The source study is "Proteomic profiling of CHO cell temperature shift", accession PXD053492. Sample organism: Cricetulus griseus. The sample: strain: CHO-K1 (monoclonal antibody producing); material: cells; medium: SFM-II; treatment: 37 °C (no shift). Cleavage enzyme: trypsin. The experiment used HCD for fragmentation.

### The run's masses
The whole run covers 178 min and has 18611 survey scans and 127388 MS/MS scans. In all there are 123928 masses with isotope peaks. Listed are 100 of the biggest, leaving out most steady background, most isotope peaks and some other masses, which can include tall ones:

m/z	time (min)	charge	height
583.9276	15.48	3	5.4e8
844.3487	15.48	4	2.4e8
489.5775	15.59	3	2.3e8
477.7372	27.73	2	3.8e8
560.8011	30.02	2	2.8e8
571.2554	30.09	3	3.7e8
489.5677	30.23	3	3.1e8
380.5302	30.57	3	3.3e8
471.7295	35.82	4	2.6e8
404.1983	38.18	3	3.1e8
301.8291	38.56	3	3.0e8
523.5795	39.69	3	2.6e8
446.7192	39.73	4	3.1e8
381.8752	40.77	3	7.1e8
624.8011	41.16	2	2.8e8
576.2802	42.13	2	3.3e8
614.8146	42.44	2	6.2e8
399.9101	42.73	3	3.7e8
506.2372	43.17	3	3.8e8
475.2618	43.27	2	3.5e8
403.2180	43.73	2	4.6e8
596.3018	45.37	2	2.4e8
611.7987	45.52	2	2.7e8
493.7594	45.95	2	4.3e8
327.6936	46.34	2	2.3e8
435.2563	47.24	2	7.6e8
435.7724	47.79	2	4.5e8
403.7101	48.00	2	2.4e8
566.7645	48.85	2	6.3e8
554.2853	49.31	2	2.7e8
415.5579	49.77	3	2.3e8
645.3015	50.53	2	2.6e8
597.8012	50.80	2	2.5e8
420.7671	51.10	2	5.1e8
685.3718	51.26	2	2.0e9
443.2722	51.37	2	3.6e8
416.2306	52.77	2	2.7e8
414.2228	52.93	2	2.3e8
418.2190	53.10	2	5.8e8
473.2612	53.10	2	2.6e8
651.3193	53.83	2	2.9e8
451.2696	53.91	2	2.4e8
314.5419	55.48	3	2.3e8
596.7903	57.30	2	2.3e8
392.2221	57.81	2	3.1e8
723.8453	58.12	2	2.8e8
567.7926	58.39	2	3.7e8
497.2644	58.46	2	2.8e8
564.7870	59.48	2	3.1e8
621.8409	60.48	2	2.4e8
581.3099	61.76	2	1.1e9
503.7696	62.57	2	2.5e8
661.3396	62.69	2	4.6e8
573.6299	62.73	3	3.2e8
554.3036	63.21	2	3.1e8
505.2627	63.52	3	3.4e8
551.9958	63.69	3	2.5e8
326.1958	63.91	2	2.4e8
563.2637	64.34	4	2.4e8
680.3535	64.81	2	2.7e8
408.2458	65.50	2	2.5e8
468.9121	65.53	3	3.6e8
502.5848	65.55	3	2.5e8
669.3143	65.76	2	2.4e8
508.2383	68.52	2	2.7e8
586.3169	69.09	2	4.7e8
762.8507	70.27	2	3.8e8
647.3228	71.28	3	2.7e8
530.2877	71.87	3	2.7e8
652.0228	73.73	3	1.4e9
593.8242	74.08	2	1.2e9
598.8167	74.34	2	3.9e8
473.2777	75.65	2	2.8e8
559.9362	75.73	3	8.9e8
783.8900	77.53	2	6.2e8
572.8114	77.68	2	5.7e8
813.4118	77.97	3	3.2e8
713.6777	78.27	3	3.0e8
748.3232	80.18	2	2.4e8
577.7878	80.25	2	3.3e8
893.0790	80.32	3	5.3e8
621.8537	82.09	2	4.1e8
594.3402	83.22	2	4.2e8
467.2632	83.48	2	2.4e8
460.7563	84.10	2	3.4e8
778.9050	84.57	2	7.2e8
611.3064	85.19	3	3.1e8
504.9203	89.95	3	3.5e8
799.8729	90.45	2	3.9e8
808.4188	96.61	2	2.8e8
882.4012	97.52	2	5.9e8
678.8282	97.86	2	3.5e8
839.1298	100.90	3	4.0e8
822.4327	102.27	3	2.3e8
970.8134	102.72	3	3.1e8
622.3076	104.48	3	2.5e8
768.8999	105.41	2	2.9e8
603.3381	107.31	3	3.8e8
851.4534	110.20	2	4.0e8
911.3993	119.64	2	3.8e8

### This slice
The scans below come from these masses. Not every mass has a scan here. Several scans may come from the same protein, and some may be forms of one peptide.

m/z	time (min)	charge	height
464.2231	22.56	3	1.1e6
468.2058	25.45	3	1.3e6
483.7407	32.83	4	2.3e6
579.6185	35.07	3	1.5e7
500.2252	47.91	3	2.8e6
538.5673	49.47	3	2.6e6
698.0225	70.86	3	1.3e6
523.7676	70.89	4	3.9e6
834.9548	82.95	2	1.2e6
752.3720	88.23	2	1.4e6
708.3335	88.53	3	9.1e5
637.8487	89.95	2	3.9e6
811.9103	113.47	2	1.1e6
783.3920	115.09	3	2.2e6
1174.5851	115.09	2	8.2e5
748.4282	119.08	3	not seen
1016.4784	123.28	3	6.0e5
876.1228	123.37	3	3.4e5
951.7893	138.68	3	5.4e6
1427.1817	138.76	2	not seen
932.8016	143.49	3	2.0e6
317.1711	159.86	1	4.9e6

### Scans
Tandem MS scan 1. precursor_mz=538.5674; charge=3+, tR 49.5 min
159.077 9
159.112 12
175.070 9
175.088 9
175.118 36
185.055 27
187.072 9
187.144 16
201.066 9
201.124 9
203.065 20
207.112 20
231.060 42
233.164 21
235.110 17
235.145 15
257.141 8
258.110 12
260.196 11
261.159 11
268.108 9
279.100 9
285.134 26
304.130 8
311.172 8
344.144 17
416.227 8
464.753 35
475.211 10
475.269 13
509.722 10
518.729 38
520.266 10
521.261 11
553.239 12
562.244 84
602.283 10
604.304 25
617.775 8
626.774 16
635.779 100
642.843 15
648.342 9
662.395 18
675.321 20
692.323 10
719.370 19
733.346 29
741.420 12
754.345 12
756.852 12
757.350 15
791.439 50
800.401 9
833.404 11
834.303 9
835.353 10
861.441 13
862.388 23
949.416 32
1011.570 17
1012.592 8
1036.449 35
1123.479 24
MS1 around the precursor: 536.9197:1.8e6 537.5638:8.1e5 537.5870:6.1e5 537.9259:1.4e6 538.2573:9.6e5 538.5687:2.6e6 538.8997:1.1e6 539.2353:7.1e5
Ion assignments: y(1) = 175.118, y(5) = 604.304, y(6) = 733.346, y(7) = 862.388, y(8) = 949.416, y(8)(2+) = 475.211, y(9) = 1036.449, y(9)(2+) = 518.729, y(10) = 1123.479, y(10)(2+) = 562.244, y(11)(2+) = 635.779, y(12)(2+) = 692.323, b(2) = 231.060, b(3) = 344.144, y(9)-18(2+) = 509.722, y(10)-18(2+) = 553.239, y(11)-18(2+) = 626.774, a(2) = 203.065, internal EG-28 = 159.077, internal SS = 175.070, internal EG = 187.072, internal IF-28 = 233.164, internal IF = 261.159
Best hit: DDIFSSSEEEGKDR (prob. 0.99)
Protein: Emerin (Emd, A0A061HX07)

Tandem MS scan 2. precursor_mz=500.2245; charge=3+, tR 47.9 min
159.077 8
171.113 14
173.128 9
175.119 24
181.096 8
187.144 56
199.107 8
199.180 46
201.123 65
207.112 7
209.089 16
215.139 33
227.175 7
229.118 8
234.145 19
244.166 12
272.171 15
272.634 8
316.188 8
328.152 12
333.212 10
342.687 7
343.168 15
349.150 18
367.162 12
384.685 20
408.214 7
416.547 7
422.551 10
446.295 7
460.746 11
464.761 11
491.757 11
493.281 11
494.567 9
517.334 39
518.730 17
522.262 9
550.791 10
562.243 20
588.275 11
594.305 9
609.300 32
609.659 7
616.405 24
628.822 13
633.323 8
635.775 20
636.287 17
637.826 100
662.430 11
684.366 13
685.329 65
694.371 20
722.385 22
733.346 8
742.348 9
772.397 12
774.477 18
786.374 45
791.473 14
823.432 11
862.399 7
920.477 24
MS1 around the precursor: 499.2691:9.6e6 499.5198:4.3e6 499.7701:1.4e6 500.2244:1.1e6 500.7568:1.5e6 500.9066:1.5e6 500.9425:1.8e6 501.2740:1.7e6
Against scan 1, this peptide measures about 115.03 Da lighter. Recurring here: scan 1's y(1), y(6), y(9)(2+), y(10)(2+) and y(11)(2+). Shifted by that mass: that scan's b(3) to 229.118 (b(2) here).
Ion assignments: y(1) = 175.119, y(6) = 733.346, y(9)(2+) = 518.730, y(10)(2+) = 562.243, y(11)(2+) = 635.775, b(2) = 229.118, a(2) = 201.123
Best hit: DIFSSSEEEGKDR (prob. 0.85)
Protein: Emerin (Emd, A0A061HX07)

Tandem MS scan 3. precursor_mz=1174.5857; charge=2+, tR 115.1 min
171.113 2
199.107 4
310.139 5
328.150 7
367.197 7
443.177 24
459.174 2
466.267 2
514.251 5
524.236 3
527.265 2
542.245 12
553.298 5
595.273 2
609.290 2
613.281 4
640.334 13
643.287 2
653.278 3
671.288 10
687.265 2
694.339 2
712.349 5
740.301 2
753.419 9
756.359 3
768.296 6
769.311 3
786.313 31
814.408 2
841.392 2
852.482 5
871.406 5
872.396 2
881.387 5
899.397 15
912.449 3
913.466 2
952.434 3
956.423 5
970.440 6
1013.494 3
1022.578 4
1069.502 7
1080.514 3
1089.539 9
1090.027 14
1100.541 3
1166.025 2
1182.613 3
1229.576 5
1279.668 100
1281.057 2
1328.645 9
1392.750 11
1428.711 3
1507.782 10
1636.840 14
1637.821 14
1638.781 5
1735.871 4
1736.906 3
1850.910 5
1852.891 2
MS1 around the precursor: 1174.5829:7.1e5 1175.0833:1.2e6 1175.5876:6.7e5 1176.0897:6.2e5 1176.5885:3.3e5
Ion assignments: y(3) = 367.197, y(4) = 466.267, y(5) = 553.298, y(6) = 640.334, y(7) = 753.419, y(8) = 852.482, y(10) = 1022.578, y(11) = 1182.613, y(12) = 1279.668, y(13) = 1392.750, y(14) = 1507.782, y(15) = 1636.840, y(16) = 1735.871, y(17) = 1850.910, y(20)(2+) = 1089.539, b(2) = 171.113, b(6) = 613.281, b(7) = 712.349, b(8) = 841.392, b(9) = 956.423, b(10) = 1069.502, y(20)-18(2+) = 1080.514, b(6)-18 = 595.273, b(7)-18 = 694.339, internal PT = 199.107, internal PTE-18 = 310.139, internal PTE = 328.150, internal PTED = 443.177, internal DVED = 459.174, internal PC(+57.02)GLV = 527.265, internal PTEDV = 542.245, internal PTEDVE = 671.288
Best hit: AVPTEDVEDIPC(+57.02)GLVLSSVGYK (prob. 0.99)
Protein: NADPH:adrenodoxin oxidoreductase, mitochondrial (Fdxr, A0A8C2LAK7)

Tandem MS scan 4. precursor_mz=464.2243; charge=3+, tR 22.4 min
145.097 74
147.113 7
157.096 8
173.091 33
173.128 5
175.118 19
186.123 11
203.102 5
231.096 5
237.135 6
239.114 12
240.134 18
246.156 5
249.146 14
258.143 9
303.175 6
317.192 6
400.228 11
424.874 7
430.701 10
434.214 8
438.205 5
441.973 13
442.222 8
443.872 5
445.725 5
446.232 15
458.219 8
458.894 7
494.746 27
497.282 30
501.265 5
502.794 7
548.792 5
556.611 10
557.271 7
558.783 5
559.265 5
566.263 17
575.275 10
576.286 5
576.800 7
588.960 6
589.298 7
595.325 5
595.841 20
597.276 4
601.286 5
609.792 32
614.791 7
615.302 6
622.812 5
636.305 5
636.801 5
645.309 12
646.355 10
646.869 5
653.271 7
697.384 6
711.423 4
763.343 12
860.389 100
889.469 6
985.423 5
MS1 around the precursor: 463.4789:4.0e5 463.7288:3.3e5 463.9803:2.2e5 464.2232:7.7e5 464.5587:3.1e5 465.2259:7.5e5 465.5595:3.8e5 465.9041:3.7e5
Ion assignments: y(1) = 175.118, y(2) = 246.156, y(3) = 317.192, y(4) = 446.232, y(5) = 575.275, y(7) = 763.343, y(8) = 860.389, y(8)(2+) = 430.701, y(9)(2+) = 494.746, y(10)(2+) = 559.265, y(11)(2+) = 609.792, y(12)(2+) = 645.309, b(2) = 173.091, y(5)-18 = 557.271, y(12)-18(2+) = 636.305, y(12)-17(2+) = 636.801, a(2) = 145.097, prec-18(3+) = 458.219, internal TE-28 = 203.102, internal TE = 231.096, internal EK-18 = 240.134, internal EK = 258.143
Best hit: TATEKPGMEEAAR (prob. 0.99)
Protein: NADPH:adrenodoxin oxidoreductase, mitochondrial (Fdxr, A0A8C2LAK7)

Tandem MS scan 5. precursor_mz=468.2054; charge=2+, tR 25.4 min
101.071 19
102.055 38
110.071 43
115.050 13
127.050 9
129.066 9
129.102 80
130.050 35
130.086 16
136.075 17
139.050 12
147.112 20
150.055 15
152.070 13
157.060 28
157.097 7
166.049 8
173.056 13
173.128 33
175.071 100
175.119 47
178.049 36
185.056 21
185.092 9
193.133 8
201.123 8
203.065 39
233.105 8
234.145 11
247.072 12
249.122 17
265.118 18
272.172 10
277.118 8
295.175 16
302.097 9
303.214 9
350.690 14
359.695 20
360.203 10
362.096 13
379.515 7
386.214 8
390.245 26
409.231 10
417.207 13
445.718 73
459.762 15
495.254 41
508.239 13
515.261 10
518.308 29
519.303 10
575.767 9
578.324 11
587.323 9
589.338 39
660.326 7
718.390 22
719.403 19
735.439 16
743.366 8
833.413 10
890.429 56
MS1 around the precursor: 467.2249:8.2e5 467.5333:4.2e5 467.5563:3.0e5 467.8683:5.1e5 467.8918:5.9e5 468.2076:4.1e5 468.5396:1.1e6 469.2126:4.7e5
Ion assignments: none
Best hit: unassigned

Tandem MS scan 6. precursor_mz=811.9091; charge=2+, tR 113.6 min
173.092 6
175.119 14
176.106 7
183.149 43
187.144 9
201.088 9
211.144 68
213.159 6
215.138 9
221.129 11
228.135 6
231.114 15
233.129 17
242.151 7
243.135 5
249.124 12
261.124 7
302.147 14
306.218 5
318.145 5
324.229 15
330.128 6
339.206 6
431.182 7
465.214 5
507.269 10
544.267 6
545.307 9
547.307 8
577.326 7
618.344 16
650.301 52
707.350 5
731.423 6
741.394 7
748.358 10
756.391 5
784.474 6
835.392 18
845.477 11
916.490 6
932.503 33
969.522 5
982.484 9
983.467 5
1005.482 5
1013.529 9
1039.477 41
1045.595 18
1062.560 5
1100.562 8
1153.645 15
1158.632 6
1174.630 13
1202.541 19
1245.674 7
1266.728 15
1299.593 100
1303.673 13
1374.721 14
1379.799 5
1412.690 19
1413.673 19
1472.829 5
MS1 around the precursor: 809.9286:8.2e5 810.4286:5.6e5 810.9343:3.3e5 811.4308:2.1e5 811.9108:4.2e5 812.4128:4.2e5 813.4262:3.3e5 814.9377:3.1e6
Ion assignments: y(5) = 547.307, y(6) = 618.344, y(7) = 731.423, y(8) = 845.477, y(9) = 932.503, y(10) = 1045.595, y(11) = 1174.630, y(12) = 1303.673, y(13) = 1374.721, b(2) = 249.124, b(9) = 1005.482, b(2)-18 = 231.114, b(3)-18 = 302.147, a(2) = 221.129, internal AEE = 330.128
Best hit: FTAEELSNIASELAK (prob. 0.90)
Protein: Ras GTPase-activating-like protein IQGAP3 isoform X1 (Iqgap3, A0A9J7J4X4)
Probable second peptide in the scan: LPLPYGFSAMQGWR (2+, m/z 811.91): y(1) = 175.119, b(2) = 211.144, b(3) = 324.229, y(6) = 748.358, y(7) = 835.392, y(9) = 1039.477, y(10) = 1202.541, y(11) = 1299.593

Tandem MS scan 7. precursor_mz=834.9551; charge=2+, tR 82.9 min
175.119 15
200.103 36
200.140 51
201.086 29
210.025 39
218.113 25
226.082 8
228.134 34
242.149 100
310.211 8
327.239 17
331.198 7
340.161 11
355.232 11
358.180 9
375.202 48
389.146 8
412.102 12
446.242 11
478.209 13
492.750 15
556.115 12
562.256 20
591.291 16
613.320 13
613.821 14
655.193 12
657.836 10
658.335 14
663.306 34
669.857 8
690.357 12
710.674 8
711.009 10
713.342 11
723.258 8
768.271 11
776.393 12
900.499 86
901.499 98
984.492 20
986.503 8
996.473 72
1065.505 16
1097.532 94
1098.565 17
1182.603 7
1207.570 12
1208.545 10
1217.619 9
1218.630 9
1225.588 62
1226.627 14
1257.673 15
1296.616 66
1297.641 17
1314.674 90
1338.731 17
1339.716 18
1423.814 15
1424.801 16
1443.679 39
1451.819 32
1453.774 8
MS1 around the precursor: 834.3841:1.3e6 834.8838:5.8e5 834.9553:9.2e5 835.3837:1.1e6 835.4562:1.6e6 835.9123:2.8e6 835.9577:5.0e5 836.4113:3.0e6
Ion assignments: y(2) = 218.113, y(3) = 331.198, y(12) = 1217.619, y(13) = 1314.674, y(13)(2+) = 657.836, b(3) = 242.149, b(4) = 355.232, b(14) = 1338.731, b(14)(2+) = 669.857, b(15) = 1451.819, y(2)-18 = 200.103, y(2)-17 = 201.086, y(13)-17 = 1297.641, a(4) = 327.239, y(13)(2+) iso1 = 658.335, y(12) iso1 = 1218.630
Best hit: AGLLPSGPRPGYTAIQA (prob. 0.75)
Protein: NADPH:adrenodoxin oxidoreductase, mitochondrial (Fdxr, A0A8C2LAK7), if the peptide is right

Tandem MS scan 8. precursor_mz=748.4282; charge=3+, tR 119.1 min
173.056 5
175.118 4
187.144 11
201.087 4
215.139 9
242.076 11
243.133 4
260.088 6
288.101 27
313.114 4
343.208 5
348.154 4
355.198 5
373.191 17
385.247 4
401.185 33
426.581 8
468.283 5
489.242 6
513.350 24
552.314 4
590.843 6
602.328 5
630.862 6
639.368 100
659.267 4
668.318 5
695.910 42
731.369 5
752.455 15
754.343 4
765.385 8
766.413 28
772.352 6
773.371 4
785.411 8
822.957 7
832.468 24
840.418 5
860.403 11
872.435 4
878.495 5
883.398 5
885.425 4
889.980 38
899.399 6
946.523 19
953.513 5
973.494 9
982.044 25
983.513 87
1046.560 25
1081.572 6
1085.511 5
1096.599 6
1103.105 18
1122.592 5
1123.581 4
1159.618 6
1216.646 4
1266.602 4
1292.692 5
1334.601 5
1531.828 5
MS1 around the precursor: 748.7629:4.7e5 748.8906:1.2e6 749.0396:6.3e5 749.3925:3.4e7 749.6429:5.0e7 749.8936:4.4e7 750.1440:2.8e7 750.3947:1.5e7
Ion assignments: y(1) = 175.118, y(3) = 343.208, y(10) = 1122.592, y(12) = 1292.692, y(15) = 1531.828, y(15)(2+) = 766.413, y(16)(2+) = 822.957, b(2) = 215.139, b(4)-18 = 355.198, b(5)-18 = 468.283, a(2) = 187.144
Best hit: TLSALLLPAAGLEDVSLHVAPR (prob. 0.90)
Protein: Ras GTPase-activating-like protein IQGAP3 isoform X1 (Iqgap3, A0A9J7J4X4)

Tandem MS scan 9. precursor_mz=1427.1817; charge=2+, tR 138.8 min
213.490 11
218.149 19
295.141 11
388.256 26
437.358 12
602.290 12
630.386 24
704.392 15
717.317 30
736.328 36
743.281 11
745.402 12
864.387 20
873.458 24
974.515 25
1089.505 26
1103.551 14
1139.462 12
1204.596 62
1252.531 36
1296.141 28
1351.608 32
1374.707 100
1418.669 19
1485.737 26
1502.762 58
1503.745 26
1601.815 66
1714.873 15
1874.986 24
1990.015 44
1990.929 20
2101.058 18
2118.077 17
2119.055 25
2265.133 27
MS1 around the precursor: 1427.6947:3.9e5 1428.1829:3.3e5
Ion assignments: y(2) = 218.149, y(4) = 388.256, y(6) = 630.386, y(7) = 745.402, y(9) = 873.458, y(10) = 974.515, y(11) = 1103.551, y(12) = 1204.596, y(14) = 1374.707, y(15) = 1502.762, y(16) = 1601.815, y(18) = 1874.986, y(19) = 1990.015, y(20) = 2118.077, y(21) = 2265.133, y(24)(2+) = 1296.141, b(6) = 736.328, b(7) = 864.387, b(9) = 1139.462, b(10) = 1252.531, b(11) = 1351.608, y(15)-17 = 1485.737, prec-17(2+) = 1418.669, internal PTQFQ = 602.290, internal PTQFQD = 717.317
Best hit: FDPTQFQDC(+57.02)IVQGLTETGADLEAVAK (prob. 0.99)
Protein: xanthine dehydrogenase (I79_014624, G3HUL2)

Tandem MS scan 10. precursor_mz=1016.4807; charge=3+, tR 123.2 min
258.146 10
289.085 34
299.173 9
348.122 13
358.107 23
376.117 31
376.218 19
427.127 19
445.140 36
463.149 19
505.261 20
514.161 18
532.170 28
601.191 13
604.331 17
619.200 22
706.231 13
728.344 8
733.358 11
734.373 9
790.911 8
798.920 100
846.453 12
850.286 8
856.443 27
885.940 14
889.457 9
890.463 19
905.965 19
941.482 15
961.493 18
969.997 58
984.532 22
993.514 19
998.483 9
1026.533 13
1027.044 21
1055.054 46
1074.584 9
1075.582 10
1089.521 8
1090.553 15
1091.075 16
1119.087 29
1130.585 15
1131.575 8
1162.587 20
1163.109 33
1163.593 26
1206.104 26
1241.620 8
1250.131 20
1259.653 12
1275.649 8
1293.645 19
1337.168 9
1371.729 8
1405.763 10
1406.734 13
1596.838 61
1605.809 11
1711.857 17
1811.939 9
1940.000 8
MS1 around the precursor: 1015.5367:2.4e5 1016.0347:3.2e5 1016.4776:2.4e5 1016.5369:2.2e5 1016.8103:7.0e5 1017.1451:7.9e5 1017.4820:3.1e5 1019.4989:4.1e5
Ion assignments: y(3) = 376.218, y(4) = 505.261, y(5) = 604.331, y(7) = 846.453, y(8) = 993.514, y(9) = 1130.585, y(11) = 1371.729, y(13) = 1596.838, y(13)(2+) = 798.920, y(14) = 1711.857, y(14)(2+) = 856.443, y(15)(2+) = 905.965, y(16)(2+) = 941.482, y(17)(2+) = 969.997, y(18)(2+) = 1026.533, y(19)(2+) = 1055.054, y(20)(2+) = 1090.553, y(21)(2+) = 1119.087, y(22)(2+) = 1162.587, y(23)(2+) = 1206.104, b(2) = 289.085, b(3) = 376.117, b(4) = 463.149, y(2)-17 = 258.146, y(10)-17 = 1241.620, y(17)-17(2+) = 961.493, b(3)-18 = 358.107, b(4)-18 = 445.140, b(5)-18 = 532.170, b(6)-18 = 619.200, b(7)-18 = 706.231, b(9)-18 = 850.286, a(3) = 348.122, internal GAGL = 299.173
Best hit: (+42.01)-MDSSSSSSGAGLGAVDPQLQHFIEVETQK (prob. 0.99)
Protein: Mitochondrial import inner membrane translocase subunit (Timm8a, A0A3L7H2I1)

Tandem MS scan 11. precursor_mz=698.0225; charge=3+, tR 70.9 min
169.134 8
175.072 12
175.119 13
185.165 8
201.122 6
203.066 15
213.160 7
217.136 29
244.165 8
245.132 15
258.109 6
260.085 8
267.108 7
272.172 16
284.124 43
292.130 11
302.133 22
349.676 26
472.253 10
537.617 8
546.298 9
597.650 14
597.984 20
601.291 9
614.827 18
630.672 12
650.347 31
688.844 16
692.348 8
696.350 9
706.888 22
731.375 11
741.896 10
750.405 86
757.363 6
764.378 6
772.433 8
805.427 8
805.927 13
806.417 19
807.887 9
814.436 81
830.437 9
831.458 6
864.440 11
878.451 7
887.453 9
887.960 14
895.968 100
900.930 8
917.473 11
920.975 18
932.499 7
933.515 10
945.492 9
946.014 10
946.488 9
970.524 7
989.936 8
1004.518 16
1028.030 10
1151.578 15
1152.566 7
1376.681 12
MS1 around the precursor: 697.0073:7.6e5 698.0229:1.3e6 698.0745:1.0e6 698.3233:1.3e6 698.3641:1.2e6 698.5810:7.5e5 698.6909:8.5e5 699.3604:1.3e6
Ion assignments: y(1) = 175.119, y(7) = 772.433, y(9)(2+) = 546.298, y(10)(2+) = 614.827, y(11)(2+) = 650.347, y(12)(2+) = 706.888, y(13)(2+) = 750.405, y(14)(2+) = 814.436, y(15)(2+) = 895.968, y(15)(3+) = 597.650, y(16)(2+) = 945.492, y(16)(3+) = 630.672, b(2) = 203.066, b(3) = 302.133, y(13)-17(2+) = 741.896, y(14)-18(2+) = 805.427, y(14)-17(2+) = 805.927, y(15)-17(2+) = 887.453, b(3)-18 = 284.124, b(13)-17(2+) = 757.363, a(2) = 175.072, prec-17(3+) = 692.348, internal SI = 201.122, internal YQ = 292.130, y(15)(3+) iso1 = 597.984, y(15)-17(2+) iso1 = 887.960
Best hit: DSVYQSIAHYRPISNVSR (prob. 0.99)
Protein: Emerin (Emd, A0A061HX07)

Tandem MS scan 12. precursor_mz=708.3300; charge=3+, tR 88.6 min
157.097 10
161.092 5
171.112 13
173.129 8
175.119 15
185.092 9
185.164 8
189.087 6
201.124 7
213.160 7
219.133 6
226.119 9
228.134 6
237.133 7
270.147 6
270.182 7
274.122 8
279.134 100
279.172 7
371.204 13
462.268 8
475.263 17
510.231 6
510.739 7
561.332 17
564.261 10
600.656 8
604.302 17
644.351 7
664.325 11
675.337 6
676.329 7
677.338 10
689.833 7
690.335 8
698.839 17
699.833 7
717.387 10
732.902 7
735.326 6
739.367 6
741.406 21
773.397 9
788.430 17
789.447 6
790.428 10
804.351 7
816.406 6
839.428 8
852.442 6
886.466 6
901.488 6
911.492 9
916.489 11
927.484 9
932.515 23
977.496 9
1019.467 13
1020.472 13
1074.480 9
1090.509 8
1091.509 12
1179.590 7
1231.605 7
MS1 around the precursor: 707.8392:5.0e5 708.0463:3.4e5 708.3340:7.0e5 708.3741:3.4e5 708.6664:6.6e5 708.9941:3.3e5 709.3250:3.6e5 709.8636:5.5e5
Ion assignments: y(1) = 175.119, y(5) = 475.263, y(6) = 604.302, y(7) = 717.387, y(8) = 788.430, y(9) = 916.489, b(2) = 171.112, b(3) = 270.182
Best hit: GIVPDC(+57.02)ADSYQQALEGTAAR at M+1 (prob. 0.80) or GIVPDC(+57.02)ADSYQ(+0.98)QALEGTAAR (prob. 0.05)
Protein: Ras GTPase-activating-like protein IQGAP3 isoform X1 (Iqgap3, A0A9J7J4X4)

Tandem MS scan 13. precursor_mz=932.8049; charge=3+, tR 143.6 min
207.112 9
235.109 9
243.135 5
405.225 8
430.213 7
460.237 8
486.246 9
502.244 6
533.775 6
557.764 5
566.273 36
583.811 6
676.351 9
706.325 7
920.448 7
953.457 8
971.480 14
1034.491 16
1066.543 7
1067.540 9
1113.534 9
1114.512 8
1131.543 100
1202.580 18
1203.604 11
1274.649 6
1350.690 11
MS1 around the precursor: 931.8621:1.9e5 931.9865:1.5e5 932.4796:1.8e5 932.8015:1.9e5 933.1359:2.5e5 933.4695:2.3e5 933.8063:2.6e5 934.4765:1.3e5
Ion assignments: y(3) = 405.225, y(8) = 920.448, y(10) = 1034.491, y(11) = 1131.543, y(11)(2+) = 566.273, y(12) = 1202.580, b(2) = 235.109, b(8) = 953.457, b(9) = 1066.543, b(13) = 1350.690, y(4)-18 = 502.244, y(11)-18 = 1113.534, y(11)-17 = 1114.512, y(11)-17(2+) = 557.764, a(2) = 207.112, b(9) iso1 = 1067.540
Best hit: YAETLFDILVAGGMLAPGGTLADDVMR (prob. 0.90)
Protein: xanthine dehydrogenase (I79_014624, G3HUL2)

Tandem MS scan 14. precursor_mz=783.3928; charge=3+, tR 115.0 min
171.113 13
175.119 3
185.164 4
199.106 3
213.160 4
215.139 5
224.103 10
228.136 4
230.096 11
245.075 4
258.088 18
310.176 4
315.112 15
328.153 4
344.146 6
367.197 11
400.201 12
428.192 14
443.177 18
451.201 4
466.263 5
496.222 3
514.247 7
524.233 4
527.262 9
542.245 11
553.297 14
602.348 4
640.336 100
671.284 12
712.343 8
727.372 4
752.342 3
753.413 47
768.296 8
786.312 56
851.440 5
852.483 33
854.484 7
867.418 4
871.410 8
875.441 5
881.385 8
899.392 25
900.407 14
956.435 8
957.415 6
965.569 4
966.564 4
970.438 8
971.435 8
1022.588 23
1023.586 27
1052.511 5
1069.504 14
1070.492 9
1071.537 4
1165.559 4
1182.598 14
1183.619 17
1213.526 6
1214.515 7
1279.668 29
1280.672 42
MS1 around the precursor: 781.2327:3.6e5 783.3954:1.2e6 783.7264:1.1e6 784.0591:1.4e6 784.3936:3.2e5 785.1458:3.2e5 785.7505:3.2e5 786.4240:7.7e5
Same neutral mass as scan 3, in a different charge state and at about the same time. The peaks in common include that scan's y(3), y(4), y(5), y(6), y(7), y(8), y(10) and y(12).
Ion assignments: y(2) = 310.176, y(3) = 367.197, y(4) = 466.263, y(5) = 553.297, y(6) = 640.336, y(7) = 753.413, y(8) = 852.483, y(9) = 965.569, y(10) = 1022.588, y(12) = 1279.668, b(2) = 171.113, b(7) = 712.343, b(10) = 1069.504, internal LV-28 = 185.164, internal PT = 199.106, internal LV = 213.160, internal PC(+57.02)-28 = 230.096, internal ED = 245.075, internal PC(+57.02) = 258.088, internal PC(+57.02)G = 315.112, internal EDV = 344.146, internal PTED = 443.177, internal PC(+57.02)GLV = 527.262, internal PTEDV = 542.245, internal PTEDVE = 671.284, y(9) iso1 = 966.564, y(10) iso1 = 1023.586, y(12) iso1 = 1280.672
Best hit: AVPTEDVEDIPC(+57.02)GLVLSSVGYK (prob. 0.99)
Protein: NADPH:adrenodoxin oxidoreductase, mitochondrial (Fdxr, A0A8C2LAK7)

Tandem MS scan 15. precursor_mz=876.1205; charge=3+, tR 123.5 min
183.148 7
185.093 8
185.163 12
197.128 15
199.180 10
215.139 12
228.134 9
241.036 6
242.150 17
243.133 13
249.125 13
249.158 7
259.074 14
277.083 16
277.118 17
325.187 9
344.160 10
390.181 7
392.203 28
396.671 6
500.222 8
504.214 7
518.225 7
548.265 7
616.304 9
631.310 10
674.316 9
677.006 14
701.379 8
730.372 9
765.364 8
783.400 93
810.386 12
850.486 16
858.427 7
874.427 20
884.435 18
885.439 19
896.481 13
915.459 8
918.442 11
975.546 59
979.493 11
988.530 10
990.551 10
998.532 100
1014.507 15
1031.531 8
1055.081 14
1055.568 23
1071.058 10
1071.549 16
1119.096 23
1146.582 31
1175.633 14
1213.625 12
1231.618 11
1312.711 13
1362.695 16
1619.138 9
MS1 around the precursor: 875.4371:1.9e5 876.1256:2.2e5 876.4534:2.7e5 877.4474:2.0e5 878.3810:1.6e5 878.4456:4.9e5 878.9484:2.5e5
Ion assignments: y(6) = 701.379, y(10) = 1146.582, y(18)(2+) = 998.532, y(19)(2+) = 1055.081, y(20)(2+) = 1119.096, y(21)(2+) = 1175.633, b(2) = 277.083, b(4) = 518.225, b(5) = 631.310, y(9)-18 = 1031.531, b(2)-18 = 259.074, b(4)-18 = 500.222, internal PSNFLG = 616.304
Best hit: EM(+15.99)IQLPGTRPILDPSNFLGLQDR (prob. 0.60)
Protein: NADPH:adrenodoxin oxidoreductase, mitochondrial (Fdxr, A0A8C2LAK7), if the peptide is right

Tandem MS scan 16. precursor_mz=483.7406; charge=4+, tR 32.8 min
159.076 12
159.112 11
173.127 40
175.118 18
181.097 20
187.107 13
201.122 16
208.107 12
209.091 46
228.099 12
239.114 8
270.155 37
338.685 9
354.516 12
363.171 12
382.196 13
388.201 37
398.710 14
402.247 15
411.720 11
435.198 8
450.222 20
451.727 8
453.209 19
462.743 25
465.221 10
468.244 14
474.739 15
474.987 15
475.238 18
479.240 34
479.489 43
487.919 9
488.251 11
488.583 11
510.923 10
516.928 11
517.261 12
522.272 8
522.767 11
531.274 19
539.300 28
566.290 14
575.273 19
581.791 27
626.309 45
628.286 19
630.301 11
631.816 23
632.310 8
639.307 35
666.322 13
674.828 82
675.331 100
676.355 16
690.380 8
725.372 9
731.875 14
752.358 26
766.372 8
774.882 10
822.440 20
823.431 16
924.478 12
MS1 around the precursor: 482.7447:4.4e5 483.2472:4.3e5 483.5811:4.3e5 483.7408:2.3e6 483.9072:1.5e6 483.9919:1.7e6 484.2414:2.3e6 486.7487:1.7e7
Ion assignments: y(1) = 175.118, y(3) = 402.247, y(4) = 539.300, y(4)(2+) = 270.155, y(5) = 676.355, y(5)(2+) = 338.685, y(6) = 823.431, y(7) = 924.478, y(7)(2+) = 462.743, y(8)(2+) = 531.274, y(8)(3+) = 354.516, y(9)(2+) = 581.791, y(9)(3+) = 388.201, y(10)(2+) = 639.307, y(11)(2+) = 674.828, y(11)(3+) = 450.222, y(12)(3+) = 487.919, y(13)(2+) = 774.882, y(13)(3+) = 516.928, y(16)(4+) = 451.727, b(13)(3+) = 465.221, y(4)-17 = 522.272, y(8)-17(2+) = 522.767, y(10)-18(2+) = 630.301, y(11)-17(2+) = 666.322, y(13)-17(2+) = 766.372, b(2)-18 = 208.107, b(2)-17 = 209.091, b(5)-18 = 453.209, b(6)-18 = 566.290, b(8)-18 = 752.358, prec-18(4+) = 479.240, prec-17(4+) = 479.489, internal GT = 159.076, internal SL-28 = 173.127, internal SL = 201.122, internal TH = 239.114, y(12)(3+) iso1 = 488.251, y(12)(3+) iso2 = 488.583, y(13)(3+) iso1 = 517.261, y(11)(2+) iso1 = 675.331
Best hit: QPGTSLADTHTFHHQVR (prob. 0.99)
Protein: Emerin (Emd, A0A061HX07)
Probable second peptide in the scan: AQQHYPVSAGYTK (3+, m/z 483.91): y(4) = 468.244, y(6) = 626.309, b(5) = 628.286, y(8) = 822.440

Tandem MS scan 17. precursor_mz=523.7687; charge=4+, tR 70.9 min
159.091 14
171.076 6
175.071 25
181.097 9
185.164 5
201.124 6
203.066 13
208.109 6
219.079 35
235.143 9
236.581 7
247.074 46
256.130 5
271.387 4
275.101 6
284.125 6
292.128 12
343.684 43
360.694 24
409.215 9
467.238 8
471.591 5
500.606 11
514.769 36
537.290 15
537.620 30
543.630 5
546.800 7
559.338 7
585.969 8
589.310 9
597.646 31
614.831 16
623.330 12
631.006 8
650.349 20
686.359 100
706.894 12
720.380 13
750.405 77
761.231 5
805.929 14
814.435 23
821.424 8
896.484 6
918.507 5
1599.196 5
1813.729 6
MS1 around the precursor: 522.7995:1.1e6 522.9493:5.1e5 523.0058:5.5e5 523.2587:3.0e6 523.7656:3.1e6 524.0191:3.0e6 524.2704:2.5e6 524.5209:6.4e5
Same neutral mass as scan 11, in a different charge state and at about the same time. Shared peaks include scan 11's b(2), y(10)(2+), y(11)(2+), y(12)(2+), y(13)(2+), y(14)(2+) and y(15)(3+).
Ion assignments: y(10)(2+) = 614.831, y(11)(2+) = 650.349, y(12)(2+) = 706.894, y(12)(3+) = 471.591, y(13)(2+) = 750.405, y(13)(3+) = 500.606, y(14)(2+) = 814.435, y(15)(3+) = 597.646, b(2) = 203.066, y(9)-18(2+) = 537.290, y(14)-17(2+) = 805.929, b(3)-18 = 284.125, a(2) = 175.071
Best hit: DSVYQSIAHYRPISNVSR (prob. 0.90)
Protein: Emerin (Emd, A0A061HX07)

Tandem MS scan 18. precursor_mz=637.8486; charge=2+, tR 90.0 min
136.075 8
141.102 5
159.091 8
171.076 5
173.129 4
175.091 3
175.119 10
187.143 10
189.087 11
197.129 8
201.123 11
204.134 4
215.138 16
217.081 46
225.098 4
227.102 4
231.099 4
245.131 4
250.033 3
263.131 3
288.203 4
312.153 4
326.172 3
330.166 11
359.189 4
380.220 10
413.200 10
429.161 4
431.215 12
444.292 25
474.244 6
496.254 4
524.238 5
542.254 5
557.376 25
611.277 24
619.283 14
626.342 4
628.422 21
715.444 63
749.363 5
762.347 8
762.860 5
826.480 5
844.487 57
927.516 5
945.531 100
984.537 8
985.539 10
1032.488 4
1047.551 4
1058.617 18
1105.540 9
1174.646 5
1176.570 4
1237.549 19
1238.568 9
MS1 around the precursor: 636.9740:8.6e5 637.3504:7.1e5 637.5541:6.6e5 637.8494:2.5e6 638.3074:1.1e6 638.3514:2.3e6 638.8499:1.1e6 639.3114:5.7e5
Ion assignments: y(1) = 175.119, y(2) = 288.203, y(4) = 444.292, y(5) = 557.376, y(7) = 715.444, y(8) = 844.487, y(9) = 945.531, y(10) = 1058.617, b(2) = 217.081, b(3) = 330.166, b(4) = 431.215, y(8)-18 = 826.480, y(9)-18 = 927.516, b(3)-18 = 312.153, b(4)-18 = 413.200, a(2) = 189.087, internal IT-28 = 187.143, internal IT-18 = 197.129, internal IT = 215.138, internal TE = 231.099
Best hit: TDITESALGVLR (prob. 0.99)
Protein: NADPH:adrenodoxin oxidoreductase, mitochondrial (Fdxr, A0A8C2LAK7)
Probable second peptide in the scan: HSTGIDIGDSLTIPDEFTEDEKK (4+, m/z 637.56): b(2) = 225.098, b(5) = 496.254, b(6) = 611.277, y(6) = 749.363, y(10) = 1237.549

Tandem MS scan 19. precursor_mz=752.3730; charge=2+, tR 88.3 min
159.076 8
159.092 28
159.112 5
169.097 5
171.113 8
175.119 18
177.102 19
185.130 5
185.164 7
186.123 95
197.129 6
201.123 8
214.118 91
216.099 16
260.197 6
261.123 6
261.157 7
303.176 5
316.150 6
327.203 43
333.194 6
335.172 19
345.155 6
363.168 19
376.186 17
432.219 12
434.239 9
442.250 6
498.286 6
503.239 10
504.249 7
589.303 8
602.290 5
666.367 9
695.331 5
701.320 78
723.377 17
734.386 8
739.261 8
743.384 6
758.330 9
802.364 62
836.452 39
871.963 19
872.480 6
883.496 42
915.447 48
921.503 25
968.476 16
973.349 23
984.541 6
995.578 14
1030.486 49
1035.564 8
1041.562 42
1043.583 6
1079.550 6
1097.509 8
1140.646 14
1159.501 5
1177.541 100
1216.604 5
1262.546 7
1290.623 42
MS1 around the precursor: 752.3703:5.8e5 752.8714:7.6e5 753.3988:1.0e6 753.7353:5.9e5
Ion assignments: y(1) = 175.119, y(3) = 303.176, y(4) = 432.219, y(7) = 701.320, y(8) = 802.364, y(9) = 915.447, y(10) = 1030.486, y(11) = 1177.541, y(12) = 1290.623, b(2) = 214.118, b(3) = 327.203, b(5) = 589.303, a(2) = 186.123, prec-18(2+) = 743.384, internal IF = 261.157, internal IFD = 376.186
Best hit: NVIFDITPGDEAGR (prob. 0.99)
Protein: Ras GTPase-activating-like protein IQGAP3 isoform X1 (Iqgap3, A0A9J7J4X4)

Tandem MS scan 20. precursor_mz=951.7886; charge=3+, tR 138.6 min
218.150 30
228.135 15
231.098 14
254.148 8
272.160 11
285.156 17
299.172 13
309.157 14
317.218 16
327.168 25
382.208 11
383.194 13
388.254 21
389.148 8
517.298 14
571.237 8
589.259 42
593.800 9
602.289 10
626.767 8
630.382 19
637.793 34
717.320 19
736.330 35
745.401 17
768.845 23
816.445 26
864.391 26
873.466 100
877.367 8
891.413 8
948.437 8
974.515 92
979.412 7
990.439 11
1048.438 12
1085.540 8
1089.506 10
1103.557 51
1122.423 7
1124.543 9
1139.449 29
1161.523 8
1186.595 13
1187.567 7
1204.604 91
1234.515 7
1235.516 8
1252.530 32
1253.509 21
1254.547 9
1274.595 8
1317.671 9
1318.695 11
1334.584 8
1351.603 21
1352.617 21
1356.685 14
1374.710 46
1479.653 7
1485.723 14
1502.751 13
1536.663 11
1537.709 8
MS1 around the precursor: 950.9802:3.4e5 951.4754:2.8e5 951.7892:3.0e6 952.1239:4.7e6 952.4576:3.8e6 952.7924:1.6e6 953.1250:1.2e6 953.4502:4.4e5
The same neutral mass as scan 9, in a different charge state and at about the same time. Shared peaks include that scan's y(6), y(7), y(9), y(10), y(11), y(12), y(14) and y(15).
Ion assignments: y(2) = 218.150, y(3) = 317.218, y(4) = 388.254, y(5) = 517.298, y(6) = 630.382, y(7) = 745.401, y(8) = 816.445, y(9) = 873.466, y(10) = 974.515, y(11) = 1103.557, y(12) = 1204.604, y(14) = 1374.710, y(15) = 1502.751, b(5) = 589.259, b(6) = 736.330, b(7) = 864.391, b(8) = 979.412, b(9) = 1139.449, b(10) = 1252.530, b(11) = 1351.603, b(12) = 1479.653, b(13) = 1536.663, y(11)-18 = 1085.540, y(12)-18 = 1186.595, y(12)-17 = 1187.567, y(12)-18(2+) = 593.800, y(14)-18 = 1356.685, y(21)-17(2+) = 1124.543, b(9)-17 = 1122.423, b(10)-18 = 1234.515, b(10)-17 = 1235.516, b(11)-17 = 1334.584, internal VQ = 228.135, internal TE = 231.098, internal GLT-18 = 254.148, internal GLT = 272.160, internal VQG = 285.156, internal QGL = 299.172, internal PTQ-18 = 309.157, internal PTQ = 327.168, internal DC(+57.02)I = 389.148, internal PTQFQ = 602.289, internal PTQFQD = 717.320, b(11) iso1 = 1352.617
Best hit: FDPTQFQDC(+57.02)IVQGLTETGADLEAVAK (prob. 0.99)
Protein: xanthine dehydrogenase (I79_014624, G3HUL2)

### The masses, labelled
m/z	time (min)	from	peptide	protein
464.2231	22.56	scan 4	TATEKPGMEEAAR	Fdxr
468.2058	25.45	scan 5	unassigned	-
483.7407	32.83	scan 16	QPGTSLADTHTFHHQVR	Emd
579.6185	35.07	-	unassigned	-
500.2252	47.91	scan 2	DIFSSSEEEGKDR	Emd
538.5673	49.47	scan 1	DDIFSSSEEEGKDR	Emd
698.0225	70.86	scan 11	DSVYQSIAHYRPISNVSR	Emd
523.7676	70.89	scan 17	DSVYQSIAHYRPISNVSR	Emd
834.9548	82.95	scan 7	AGLLPSGPRPGYTAIQA (uncertain)	Fdxr, if the peptide is right
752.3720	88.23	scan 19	NVIFDITPGDEAGR	Iqgap3
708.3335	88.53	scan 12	GIVPDC(+57.02)ADSYQQALEGTAAR at M+1 (uncertain)	Iqgap3
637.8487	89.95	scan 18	TDITESALGVLR	Fdxr
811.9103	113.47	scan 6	FTAEELSNIASELAK	Iqgap3
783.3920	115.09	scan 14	AVPTEDVEDIPC(+57.02)GLVLSSVGYK	Fdxr
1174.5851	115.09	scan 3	AVPTEDVEDIPC(+57.02)GLVLSSVGYK	Fdxr
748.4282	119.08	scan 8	TLSALLLPAAGLEDVSLHVAPR	Iqgap3
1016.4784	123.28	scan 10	(+42.01)-MDSSSSSSGAGLGAVDPQLQHFIEVETQK	Timm8a
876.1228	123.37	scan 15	EM(+15.99)IQLPGTRPILDPSNFLGLQDR (uncertain)	Fdxr, if the peptide is right
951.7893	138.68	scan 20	FDPTQFQDC(+57.02)IVQGLTETGADLEAVAK	xanthine dehydrogenase (G3HUL2)
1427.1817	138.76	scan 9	FDPTQFQDC(+57.02)IVQGLTETGADLEAVAK	xanthine dehydrogenase (G3HUL2)
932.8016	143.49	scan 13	YAETLFDILVAGGMLAPGGTLADDVMR	xanthine dehydrogenase (G3HUL2)
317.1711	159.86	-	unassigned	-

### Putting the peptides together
- Scans 1, 2, 11, 16 and 17: 4 peptides of Emerin (Emd, A0A061HX07). These scans cover residues 120-150 and 158-175 of its 259 residues.
- Scans 3, 4, 14 and 18: 3 peptides of NADPH:adrenodoxin oxidoreductase, mitochondrial (Fdxr, A0A8C2LAK7). These scans cover residues 207-218, 285-297 and 344-365 of its 493 residues. Scans 7 and 15 may belong here too.
- Scans 6, 8, 12 and 19: 4 peptides of Ras GTPase-activating-like protein IQGAP3 isoform X1 (Iqgap3, A0A9J7J4X4). These scans cover residues 167-181, 544-565, 642-661 and 1564-1577 of its 1634 residues.
- Scans 9, 13 and 20: 2 peptides of xanthine dehydrogenase (I79_014624, G3HUL2). These scans cover residues 2856-2881 and 2895-2921 of its 3236 residues.